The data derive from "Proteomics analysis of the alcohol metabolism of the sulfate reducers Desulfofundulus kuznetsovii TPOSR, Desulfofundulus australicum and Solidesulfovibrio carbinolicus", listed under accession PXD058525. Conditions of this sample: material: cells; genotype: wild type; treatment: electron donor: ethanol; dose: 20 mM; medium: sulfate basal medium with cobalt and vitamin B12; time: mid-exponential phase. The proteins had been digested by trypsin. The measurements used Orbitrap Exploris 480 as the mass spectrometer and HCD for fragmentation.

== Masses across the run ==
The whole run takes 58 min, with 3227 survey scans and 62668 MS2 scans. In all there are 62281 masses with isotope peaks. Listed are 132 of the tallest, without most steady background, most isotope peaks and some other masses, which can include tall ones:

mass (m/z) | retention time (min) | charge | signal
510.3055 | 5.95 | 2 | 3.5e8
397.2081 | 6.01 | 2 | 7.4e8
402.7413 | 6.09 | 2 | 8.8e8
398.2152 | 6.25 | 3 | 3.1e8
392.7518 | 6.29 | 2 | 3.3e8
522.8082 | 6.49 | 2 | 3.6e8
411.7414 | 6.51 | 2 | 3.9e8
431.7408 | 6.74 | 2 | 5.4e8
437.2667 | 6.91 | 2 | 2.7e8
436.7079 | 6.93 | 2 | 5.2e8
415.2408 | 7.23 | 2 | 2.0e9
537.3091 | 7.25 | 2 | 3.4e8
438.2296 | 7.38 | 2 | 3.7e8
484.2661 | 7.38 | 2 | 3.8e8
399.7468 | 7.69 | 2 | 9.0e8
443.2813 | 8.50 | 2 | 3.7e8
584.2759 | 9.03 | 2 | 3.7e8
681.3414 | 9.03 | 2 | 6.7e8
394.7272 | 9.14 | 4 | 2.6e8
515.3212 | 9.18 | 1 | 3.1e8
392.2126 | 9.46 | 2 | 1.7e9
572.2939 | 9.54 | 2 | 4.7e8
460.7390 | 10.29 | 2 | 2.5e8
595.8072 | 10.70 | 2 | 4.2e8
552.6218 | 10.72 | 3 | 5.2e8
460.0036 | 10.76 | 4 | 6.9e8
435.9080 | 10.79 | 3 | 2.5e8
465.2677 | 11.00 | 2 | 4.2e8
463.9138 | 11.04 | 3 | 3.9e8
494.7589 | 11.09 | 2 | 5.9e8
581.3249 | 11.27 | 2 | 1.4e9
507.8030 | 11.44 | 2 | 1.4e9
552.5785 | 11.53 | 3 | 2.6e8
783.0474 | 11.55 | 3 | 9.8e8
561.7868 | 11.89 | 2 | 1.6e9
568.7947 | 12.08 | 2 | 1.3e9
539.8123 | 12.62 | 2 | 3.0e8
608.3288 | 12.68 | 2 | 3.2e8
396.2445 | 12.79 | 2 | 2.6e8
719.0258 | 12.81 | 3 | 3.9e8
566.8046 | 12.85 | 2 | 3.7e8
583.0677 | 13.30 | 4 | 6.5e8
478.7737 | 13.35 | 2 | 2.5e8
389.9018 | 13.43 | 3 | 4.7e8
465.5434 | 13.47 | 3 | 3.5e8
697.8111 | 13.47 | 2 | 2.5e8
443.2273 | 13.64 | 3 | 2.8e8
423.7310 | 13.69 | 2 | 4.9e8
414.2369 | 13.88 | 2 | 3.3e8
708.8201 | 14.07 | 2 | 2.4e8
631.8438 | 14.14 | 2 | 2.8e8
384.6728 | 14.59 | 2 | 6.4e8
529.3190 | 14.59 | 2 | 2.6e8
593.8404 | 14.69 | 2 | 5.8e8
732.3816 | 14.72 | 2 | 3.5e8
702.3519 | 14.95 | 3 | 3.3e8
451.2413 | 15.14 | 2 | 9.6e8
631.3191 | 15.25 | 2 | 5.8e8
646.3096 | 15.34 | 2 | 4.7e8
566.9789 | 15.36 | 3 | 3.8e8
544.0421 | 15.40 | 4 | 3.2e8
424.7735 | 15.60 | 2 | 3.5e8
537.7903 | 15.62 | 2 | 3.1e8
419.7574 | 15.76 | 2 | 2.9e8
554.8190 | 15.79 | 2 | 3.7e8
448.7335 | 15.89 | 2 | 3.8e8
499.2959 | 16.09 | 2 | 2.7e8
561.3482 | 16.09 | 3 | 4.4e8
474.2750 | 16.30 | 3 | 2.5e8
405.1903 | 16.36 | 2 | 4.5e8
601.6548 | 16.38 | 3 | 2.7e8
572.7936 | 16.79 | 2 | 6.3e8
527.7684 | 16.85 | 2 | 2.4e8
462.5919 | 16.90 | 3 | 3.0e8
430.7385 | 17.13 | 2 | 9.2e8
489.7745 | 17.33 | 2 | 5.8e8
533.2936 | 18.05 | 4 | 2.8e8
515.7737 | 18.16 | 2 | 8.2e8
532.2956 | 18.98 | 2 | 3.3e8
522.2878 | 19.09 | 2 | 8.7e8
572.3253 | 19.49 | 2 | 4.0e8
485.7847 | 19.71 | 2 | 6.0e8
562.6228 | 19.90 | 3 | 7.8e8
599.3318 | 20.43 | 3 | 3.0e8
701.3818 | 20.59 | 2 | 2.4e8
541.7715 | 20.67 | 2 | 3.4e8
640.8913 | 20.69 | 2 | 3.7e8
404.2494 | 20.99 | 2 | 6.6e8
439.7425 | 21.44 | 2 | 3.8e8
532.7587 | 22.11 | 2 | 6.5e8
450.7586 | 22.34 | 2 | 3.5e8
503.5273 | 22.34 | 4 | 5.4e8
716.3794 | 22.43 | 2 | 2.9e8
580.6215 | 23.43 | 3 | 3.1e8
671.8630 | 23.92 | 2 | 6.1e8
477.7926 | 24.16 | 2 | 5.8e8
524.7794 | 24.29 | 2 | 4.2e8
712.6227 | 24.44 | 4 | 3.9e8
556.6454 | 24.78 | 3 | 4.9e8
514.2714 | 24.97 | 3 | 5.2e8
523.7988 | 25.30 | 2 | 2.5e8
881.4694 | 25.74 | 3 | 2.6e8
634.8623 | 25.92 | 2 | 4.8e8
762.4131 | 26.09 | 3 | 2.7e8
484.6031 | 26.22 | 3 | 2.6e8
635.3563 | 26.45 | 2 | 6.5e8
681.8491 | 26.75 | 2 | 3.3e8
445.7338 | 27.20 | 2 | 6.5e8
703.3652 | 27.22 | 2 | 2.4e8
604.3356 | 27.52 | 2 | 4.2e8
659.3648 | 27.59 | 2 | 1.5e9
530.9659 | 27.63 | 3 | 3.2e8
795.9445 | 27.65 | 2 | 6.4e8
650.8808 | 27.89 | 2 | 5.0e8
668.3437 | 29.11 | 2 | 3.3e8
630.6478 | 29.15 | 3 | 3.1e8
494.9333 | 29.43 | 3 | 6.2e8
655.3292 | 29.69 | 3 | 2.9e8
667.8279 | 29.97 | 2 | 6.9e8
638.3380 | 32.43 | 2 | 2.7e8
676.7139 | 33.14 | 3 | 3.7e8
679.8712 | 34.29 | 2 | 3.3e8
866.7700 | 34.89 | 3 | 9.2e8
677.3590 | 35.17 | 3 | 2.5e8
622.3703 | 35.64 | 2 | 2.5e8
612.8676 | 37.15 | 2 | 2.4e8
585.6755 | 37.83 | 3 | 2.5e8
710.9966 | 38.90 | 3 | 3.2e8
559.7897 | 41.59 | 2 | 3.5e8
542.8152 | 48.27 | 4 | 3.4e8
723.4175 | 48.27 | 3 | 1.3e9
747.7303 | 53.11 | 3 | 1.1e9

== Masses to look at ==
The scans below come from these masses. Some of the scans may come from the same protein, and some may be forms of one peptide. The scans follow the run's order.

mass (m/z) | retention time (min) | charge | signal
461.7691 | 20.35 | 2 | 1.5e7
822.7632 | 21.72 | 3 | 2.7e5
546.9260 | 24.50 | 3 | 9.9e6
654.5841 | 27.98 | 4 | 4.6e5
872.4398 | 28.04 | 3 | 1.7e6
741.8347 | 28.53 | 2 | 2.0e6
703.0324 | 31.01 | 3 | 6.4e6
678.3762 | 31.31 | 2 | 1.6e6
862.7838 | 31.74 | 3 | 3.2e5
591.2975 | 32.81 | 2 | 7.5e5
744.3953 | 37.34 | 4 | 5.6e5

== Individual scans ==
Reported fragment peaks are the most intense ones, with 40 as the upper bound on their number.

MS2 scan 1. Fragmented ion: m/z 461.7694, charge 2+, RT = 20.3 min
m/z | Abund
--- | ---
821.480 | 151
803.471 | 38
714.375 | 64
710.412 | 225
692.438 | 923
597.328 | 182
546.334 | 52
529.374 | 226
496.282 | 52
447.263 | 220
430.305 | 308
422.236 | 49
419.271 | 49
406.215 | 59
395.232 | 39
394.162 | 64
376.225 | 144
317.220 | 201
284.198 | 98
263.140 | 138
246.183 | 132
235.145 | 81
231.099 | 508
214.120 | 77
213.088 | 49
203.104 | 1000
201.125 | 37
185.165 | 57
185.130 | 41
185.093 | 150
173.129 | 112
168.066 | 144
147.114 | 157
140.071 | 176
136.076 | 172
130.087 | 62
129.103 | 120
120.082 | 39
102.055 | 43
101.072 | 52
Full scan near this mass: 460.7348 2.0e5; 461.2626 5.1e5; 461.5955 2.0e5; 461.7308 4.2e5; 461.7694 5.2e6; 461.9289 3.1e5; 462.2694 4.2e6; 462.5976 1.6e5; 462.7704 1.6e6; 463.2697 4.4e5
Labelled peaks: 147.114: y(1) +K, 246.183: y(2) +V, 317.220: y(3) +A, 430.305: y(4) +L, 529.374: y(5) +V, 692.438: y(6) +Y, 821.480: y(7) +E, 231.099: b(2) +TE, 394.162: b(3) +Y, 129.103: y(1)-H2O, 130.087: y(1)-NH3, 803.471: y(7)-H2O, 213.088: b(2)-H2O, 203.104: a(2), 185.130: int(LA), 235.145: int(YV-CO), 263.140: int(YV), 284.198: int(VLA), 376.225: int(YVL), 447.263: int(YVLA), 102.055: imm E, 136.076: imm Y
Putative peptide: TEYVLAVK
Conf.: almost certain
From: Aspartate--tRNA(Asp/Asn) ligase (aspS, A0A4P6HGZ5, Solidesulfovibrio carbinolicus)

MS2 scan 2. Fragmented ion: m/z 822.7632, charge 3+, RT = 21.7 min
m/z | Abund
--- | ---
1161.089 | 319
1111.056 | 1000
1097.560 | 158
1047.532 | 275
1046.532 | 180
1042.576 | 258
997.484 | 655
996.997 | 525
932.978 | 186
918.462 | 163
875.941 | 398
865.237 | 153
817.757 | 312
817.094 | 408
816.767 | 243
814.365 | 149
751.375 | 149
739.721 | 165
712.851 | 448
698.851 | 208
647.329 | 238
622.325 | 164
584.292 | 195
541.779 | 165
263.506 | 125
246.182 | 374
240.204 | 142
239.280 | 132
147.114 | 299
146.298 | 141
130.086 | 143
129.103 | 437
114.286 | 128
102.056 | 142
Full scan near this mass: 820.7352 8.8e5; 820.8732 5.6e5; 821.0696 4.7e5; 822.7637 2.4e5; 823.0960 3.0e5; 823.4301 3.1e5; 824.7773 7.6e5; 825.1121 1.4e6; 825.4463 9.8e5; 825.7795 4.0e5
Labelled peaks: 147.114: y(1) +K, 246.182: y(2) +V, 1042.576: y(10), 541.779: b(10)++, 647.329: b(12)++ +PN, 712.851: b(13)++ +M, 875.941: b(17)++, 996.997: b(19)++ +IE, 1046.532: b(20)++ +V, 1111.056: b(21)++ +E, 129.103: y(1)-H2O, 130.086: y(1)-NH3, 816.767: prec-H2O+++, 817.094: prec-NH3+++, 102.056: imm E
Putative peptide: VRARPEGMANPNMPTGAIEVEVK
Conf.: highly likely
From: Aspartate--tRNA(Asp/Asn) ligase (aspS, A0A4P6HGZ5, Solidesulfovibrio carbinolicus)

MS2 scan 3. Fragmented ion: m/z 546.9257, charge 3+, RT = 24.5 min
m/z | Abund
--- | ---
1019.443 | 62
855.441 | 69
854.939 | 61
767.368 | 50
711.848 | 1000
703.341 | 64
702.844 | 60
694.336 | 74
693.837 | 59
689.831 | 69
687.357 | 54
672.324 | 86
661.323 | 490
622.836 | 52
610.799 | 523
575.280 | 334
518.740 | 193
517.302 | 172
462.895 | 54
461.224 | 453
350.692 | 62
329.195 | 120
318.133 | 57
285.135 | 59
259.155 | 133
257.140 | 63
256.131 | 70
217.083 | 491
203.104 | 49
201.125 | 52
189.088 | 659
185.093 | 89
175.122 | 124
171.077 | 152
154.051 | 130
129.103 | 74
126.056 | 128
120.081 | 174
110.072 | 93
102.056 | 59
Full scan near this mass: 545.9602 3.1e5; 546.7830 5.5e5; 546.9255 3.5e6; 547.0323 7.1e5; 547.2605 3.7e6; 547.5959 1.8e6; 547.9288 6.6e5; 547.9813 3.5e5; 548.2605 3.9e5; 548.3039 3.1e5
Labelled peaks: 175.122: y(1) +R, 517.302: y(3) +WR, 259.155: y(3)++, 461.224: y(7)++, 518.740: y(8)++ +D, 575.280: y(9)++ +L, 610.799: y(10)++ +A, 661.323: y(11)++ +T, 711.848: y(12)++ +T, 217.083: b(2) +SE, 318.133: b(3) +T, 672.324: y(5)-NH3, 1019.443: y(8)-NH3, 702.844: y(12)-H2O++, 767.368: y(13)-H2O++, 189.088: a(2), 185.093: int(TT-H2O), 203.104: int(TT), 102.056: imm E, 703.341: y(12)-H2O++ iso1
Putative peptide: SETTALDTMGDWRR
Conf.: almost certain
From: Aspartate--tRNA(Asp/Asn) ligase (aspS, A0A4P6HGZ5, Solidesulfovibrio carbinolicus)

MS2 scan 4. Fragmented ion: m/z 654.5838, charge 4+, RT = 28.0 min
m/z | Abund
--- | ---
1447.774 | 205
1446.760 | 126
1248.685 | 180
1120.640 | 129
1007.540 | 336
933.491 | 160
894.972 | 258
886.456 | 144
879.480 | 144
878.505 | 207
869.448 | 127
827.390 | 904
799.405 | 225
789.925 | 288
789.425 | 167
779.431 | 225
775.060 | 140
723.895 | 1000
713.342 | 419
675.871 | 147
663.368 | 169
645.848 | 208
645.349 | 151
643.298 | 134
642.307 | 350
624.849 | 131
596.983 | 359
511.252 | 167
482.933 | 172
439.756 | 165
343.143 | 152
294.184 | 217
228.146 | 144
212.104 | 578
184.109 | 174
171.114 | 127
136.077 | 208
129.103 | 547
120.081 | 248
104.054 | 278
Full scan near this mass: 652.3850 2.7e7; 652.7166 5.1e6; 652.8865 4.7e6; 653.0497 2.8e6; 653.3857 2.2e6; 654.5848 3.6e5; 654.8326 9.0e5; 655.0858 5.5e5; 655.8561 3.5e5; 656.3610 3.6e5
Labelled peaks: 294.184: y(2) +FK, 779.431: y(6), 878.505: y(7) +V, 439.756: y(7)++, 1007.540: y(8) +E, 1120.640: y(9) +I, 1248.685: y(11) +GA, 624.849: y(11)++, 1446.760: y(13) +PT, 723.895: y(13)++, 482.933: y(13)+++, 789.425: y(14)++ +M, 894.972: y(16)++ +PN, 596.983: y(16)+++, 228.146: b(2) +AR, 642.307: b(6), 713.342: b(7) +A, 827.390: b(8) +N, 129.103: y(1)-H2O, 886.456: y(16)-NH3++, 184.109: int(NP-CO), 212.104: int(NP), 343.143: int(PNM), 104.054: imm M, 120.081: imm F, 789.925: y(14)++ iso1, 1447.774: y(13) iso1
Putative peptide: ARPEGMANPNMPTGAIEVEVKEFK
Conf.: almost certain
From: Aspartate--tRNA(Asp/Asn) ligase (aspS, A0A4P6HGZ5, Solidesulfovibrio carbinolicus)

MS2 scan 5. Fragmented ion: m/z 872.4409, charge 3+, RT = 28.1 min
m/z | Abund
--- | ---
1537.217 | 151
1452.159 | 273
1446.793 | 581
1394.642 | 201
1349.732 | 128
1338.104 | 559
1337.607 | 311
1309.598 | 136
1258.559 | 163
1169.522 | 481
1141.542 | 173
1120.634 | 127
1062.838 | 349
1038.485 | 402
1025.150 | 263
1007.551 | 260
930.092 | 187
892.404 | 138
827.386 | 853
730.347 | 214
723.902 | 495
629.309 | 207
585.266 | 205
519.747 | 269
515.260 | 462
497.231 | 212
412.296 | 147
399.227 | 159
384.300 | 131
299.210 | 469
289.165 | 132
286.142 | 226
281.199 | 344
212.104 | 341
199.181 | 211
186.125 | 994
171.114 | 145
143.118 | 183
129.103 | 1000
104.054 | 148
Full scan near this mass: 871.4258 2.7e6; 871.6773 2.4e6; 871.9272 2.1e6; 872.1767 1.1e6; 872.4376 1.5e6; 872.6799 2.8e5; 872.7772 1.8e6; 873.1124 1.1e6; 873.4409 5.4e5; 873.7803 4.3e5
The same neutral mass as scan 4, in a different charge state and at about the same time. Shared peaks include that scan's b(8), y(8), y(9) and y(13)++.
Labelled peaks: 1007.551: y(8), 1120.634: y(9) +I, 1349.732: y(12) +TGA, 1446.793: y(13) +P, 723.902: y(13)++, 827.386: b(8), 1038.485: b(10) +PN, 519.747: b(10)++, 1169.522: b(11) +M, 585.266: b(11)++, 129.103: y(1)-H2O, 104.054: imm M
Putative peptide: ARPEGMANPNMPTGAIEVEVKEFK
Conf.: highly likely
From: Aspartate--tRNA(Asp/Asn) ligase (aspS, A0A4P6HGZ5, Solidesulfovibrio carbinolicus)

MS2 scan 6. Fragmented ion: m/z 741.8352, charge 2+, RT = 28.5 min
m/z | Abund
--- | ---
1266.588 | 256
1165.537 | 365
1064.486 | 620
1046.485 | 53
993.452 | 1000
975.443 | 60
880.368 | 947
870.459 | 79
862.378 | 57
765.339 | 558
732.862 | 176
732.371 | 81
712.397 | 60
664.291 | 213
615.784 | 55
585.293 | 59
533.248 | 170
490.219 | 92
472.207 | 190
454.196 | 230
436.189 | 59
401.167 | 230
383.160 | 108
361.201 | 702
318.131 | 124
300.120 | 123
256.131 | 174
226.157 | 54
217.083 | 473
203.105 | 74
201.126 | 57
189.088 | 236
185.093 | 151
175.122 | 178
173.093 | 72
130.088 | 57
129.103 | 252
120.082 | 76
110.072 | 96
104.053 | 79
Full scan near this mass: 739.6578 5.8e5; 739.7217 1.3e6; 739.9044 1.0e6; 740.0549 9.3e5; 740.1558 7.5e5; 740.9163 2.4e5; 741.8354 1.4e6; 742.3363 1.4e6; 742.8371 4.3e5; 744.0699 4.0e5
Relative to scan 3, this peptide measures about 156.10 Da lighter. The peaks in common include that scan's b(2), b(3) and y(1). Moved by the same mass: scan 3's y(3) to 361.201 (y(2) here).
Labelled peaks: 175.122: y(1) +R, 361.201: y(2) +W, 533.248: y(4) +GD, 664.291: y(5) +M, 765.339: y(6) +T, 880.368: y(7) +D, 993.452: y(8) +L, 1064.486: y(9) +A, 1165.537: y(10) +T, 1266.588: y(11) +T, 217.083: b(2) +SE, 318.131: b(3) +T, 490.219: b(5) +TA, 975.443: y(8)-H2O, 1046.485: y(9)-H2O, 300.120: b(3)-H2O, 401.167: b(4)-H2O, 472.207: b(5)-H2O, 585.293: b(6)-H2O, 189.088: a(2), 173.093: int(TA), 185.093: int(TT-H2O), 203.105: int(TT), 104.053: imm M
Putative peptide: SETTALDTMGDWR
Conf.: almost certain
From: Aspartate--tRNA(Asp/Asn) ligase (aspS, A0A4P6HGZ5, Solidesulfovibrio carbinolicus)

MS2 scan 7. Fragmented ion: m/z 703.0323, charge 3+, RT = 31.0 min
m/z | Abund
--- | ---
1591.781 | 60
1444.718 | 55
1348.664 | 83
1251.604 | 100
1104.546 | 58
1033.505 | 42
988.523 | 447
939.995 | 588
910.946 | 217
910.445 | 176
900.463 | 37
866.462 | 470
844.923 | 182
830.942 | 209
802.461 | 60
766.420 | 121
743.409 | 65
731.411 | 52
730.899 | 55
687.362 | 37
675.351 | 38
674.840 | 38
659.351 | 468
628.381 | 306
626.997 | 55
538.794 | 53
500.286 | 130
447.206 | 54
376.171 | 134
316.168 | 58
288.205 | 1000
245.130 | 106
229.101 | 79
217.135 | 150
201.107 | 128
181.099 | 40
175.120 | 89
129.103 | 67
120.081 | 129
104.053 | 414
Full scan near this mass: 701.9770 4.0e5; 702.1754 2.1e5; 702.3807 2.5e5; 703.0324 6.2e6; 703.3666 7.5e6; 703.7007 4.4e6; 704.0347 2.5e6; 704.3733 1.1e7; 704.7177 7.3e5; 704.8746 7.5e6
Labelled peaks: 175.120: y(1) +R, 288.205: y(2) +I, 500.286: y(4) +PD, 628.381: y(5) +K, 743.409: y(6) +D, 538.794: y(9)++ +YGL, 730.899: y(12)++ +IRD, 766.420: y(13)++ +A, 830.942: y(14)++ +E, 866.462: y(15)++ +A, 939.995: y(16)++ +F, 626.997: y(16)+++, 988.523: y(17)++ +P, 659.351: y(17)+++, 229.101: b(2) +MP, 376.171: b(3) +F, 447.206: b(4) +A, 910.445: b(16)++, 201.107: a(2), 217.135: int(PF-CO), 245.130: int(PF), 316.168: int(PFA), 104.053: imm M, 120.081: imm F, 910.946: b(16)++ iso1
Putative peptide: MPFAEAIRDYGLDKPDIR
Conf.: almost certain
From: Aspartate--tRNA(Asp/Asn) ligase (aspS, A0A4P6HGZ5, Solidesulfovibrio carbinolicus)

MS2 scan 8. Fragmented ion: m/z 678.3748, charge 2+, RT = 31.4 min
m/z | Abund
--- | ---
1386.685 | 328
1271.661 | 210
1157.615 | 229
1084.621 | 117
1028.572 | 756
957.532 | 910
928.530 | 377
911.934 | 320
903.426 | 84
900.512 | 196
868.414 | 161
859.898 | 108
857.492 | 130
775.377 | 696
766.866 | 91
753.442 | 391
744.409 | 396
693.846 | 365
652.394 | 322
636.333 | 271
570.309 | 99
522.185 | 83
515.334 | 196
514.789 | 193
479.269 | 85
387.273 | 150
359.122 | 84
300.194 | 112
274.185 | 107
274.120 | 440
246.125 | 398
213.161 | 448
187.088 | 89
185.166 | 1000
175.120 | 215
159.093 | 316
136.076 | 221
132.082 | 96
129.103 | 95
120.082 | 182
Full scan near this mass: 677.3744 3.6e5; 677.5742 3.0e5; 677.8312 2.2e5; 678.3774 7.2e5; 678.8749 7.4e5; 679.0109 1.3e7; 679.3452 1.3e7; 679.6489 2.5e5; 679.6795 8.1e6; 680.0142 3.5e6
Labelled peaks: 175.120: y(1) +R, 744.409: y(6), 857.492: y(7) +L, 928.530: y(8) +A, 1084.621: y(10) +GV, 120.082: imm F
Putative peptide: EAAGVALPEVFPR
Conf.: highly likely
From: Aspartate--tRNA(Asp/Asn) ligase (aspS, A0A4P6HGZ5, Solidesulfovibrio carbinolicus)
Likely co-fragmented peptide: VLSWYDNEAGFTHQLVR [z=3] - 213.161: b(2), 300.194: b(3), 387.273: y(3), 515.334: y(4), 652.394: y(5), 753.442: y(6), 900.512: y(7), 957.532: y(8), 1028.572: y(9), 1157.615: y(10), 1271.661: y(11), 1386.685: y(12)

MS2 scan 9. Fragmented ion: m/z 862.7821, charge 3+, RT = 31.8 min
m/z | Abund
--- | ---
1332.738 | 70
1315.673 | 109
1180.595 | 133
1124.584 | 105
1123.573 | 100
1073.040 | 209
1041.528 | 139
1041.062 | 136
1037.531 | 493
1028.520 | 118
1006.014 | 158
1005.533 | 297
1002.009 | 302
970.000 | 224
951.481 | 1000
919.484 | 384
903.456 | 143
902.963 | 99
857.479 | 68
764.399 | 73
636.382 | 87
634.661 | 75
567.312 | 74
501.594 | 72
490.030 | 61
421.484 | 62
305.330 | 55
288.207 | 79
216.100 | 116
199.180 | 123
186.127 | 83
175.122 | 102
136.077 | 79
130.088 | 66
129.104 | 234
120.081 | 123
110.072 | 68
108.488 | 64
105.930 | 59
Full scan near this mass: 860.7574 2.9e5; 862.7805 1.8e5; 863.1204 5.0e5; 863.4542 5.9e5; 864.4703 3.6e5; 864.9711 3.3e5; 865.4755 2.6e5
Labelled peaks: 175.122: y(1) +R, 288.207: y(2) +L, 902.963: y(15)++, 951.481: y(16)++ +P, 1002.009: y(17)++ +T, 1037.531: y(18)++ +A, 1073.040: y(19)++ +A, 1123.573: y(20)++ +T, 1180.595: y(21)++ +N, 919.484: y(16)-CH4SO++, 1005.533: y(18)-CH4SO++, 1028.520: y(18)-H2O++, 567.312: b(6)-NH3, 199.180: a(2), 216.100: int(NT), 120.081: imm F, 903.456: y(15)++ iso1
Putative peptide: LLNTAATPPFPIEDRIDASEM[Oxidation]LR
Conf.: highly likely
From: Aspartate--tRNA(Asp/Asn) ligase (aspS, A0A4P6HGZ5, Solidesulfovibrio carbinolicus)

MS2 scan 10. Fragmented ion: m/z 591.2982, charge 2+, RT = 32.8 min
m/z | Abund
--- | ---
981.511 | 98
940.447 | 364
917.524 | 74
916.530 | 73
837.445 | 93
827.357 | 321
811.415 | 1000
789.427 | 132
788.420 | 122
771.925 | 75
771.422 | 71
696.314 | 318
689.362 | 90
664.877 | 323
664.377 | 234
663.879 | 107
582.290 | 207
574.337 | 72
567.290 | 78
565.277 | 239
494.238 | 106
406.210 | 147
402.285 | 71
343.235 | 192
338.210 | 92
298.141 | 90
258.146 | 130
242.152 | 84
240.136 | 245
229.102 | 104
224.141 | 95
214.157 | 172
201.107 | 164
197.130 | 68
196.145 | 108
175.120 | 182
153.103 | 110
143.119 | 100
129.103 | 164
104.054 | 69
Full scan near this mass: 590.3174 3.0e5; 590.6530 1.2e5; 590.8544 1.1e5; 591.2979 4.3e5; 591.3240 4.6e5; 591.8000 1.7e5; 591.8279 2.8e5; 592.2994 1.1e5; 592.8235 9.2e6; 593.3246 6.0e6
Labelled peaks: 175.120: y(1) +R, 494.238: y(4) +GFD, 565.277: y(5) +A, 696.314: y(6) +M, 827.357: y(7) +M, 940.447: y(8) +L, 242.152: b(2) +QL, 224.141: b(2)-H2O, 338.210: b(3)-NH3, 214.157: a(2), 582.290: prec-H2O++, 104.054: imm M
Putative peptide: QLLMMAGFDR
Conf.: almost certain
From: Aspartate--tRNA(Asp/Asn) ligase (aspS, A0A4P6HGZ5, Solidesulfovibrio carbinolicus)

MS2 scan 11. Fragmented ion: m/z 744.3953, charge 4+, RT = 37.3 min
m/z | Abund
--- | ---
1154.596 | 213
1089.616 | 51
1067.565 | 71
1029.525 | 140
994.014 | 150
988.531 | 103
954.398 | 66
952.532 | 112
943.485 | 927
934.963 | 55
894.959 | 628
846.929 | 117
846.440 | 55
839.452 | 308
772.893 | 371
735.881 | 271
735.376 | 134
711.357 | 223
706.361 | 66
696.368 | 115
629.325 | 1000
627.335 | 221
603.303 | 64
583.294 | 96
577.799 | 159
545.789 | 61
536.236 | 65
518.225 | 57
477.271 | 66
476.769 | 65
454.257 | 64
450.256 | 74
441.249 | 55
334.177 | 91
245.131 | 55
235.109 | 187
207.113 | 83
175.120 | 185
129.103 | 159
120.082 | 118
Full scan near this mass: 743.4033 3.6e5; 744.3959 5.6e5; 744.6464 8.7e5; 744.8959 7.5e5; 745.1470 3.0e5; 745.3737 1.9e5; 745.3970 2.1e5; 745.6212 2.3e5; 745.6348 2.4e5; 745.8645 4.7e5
Labelled peaks: 175.120: y(1) +R, 706.361: y(6), 545.789: y(9)++ +RID, 603.303: y(10)++ +D, 772.893: y(13)++ +PIE, 846.440: y(14)++ +F, 894.959: y(15)++ +P, 943.485: y(16)++ +P, 629.325: y(16)+++, 994.014: y(17)++ +T, 1029.525: y(18)++ +A, 1089.616: b(10), 934.963: y(16)-NH3++, 450.256: b(8)-H2O++, 245.131: int(PF), 120.082: imm F
Putative peptide: EFKLLNTAATPPFPIEDRIDASEMLR
Conf.: highly likely
From: Aspartate--tRNA(Asp/Asn) ligase (aspS, A0A4P6HGZ5, Solidesulfovibrio carbinolicus)

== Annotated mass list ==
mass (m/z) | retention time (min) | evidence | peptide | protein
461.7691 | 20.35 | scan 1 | TEYVLAVK | aspS
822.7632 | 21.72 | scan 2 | VRARPEGMANPNMPTGAIEVEVK | aspS
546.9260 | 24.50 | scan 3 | SETTALDTMGDWRR | aspS
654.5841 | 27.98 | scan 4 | ARPEGMANPNMPTGAIEVEVKEFK | aspS
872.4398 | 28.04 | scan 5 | ARPEGMANPNMPTGAIEVEVKEFK | aspS
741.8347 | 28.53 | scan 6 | SETTALDTMGDWR | aspS
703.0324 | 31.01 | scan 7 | MPFAEAIRDYGLDKPDIR | aspS
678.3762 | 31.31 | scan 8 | EAAGVALPEVFPR | aspS
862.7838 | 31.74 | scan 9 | LLNTAATPPFPIEDRIDASEM[Oxidation]LR | aspS
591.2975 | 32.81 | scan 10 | QLLMMAGFDR | aspS
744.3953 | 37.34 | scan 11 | EFKLLNTAATPPFPIEDRIDASEMLR | aspS

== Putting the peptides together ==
- Scans 1, 2, 3, 4, 5, 6, 7, 8, 9, 10 and 11: 10 peptides of Aspartate--tRNA(Asp/Asn) ligase (aspS, A0A4P6HGZ5, Solidesulfovibrio carbinolicus). These scans cover residues 2-15, 79-86, 89-137, 215-224 and 274-304 of its 601 residues.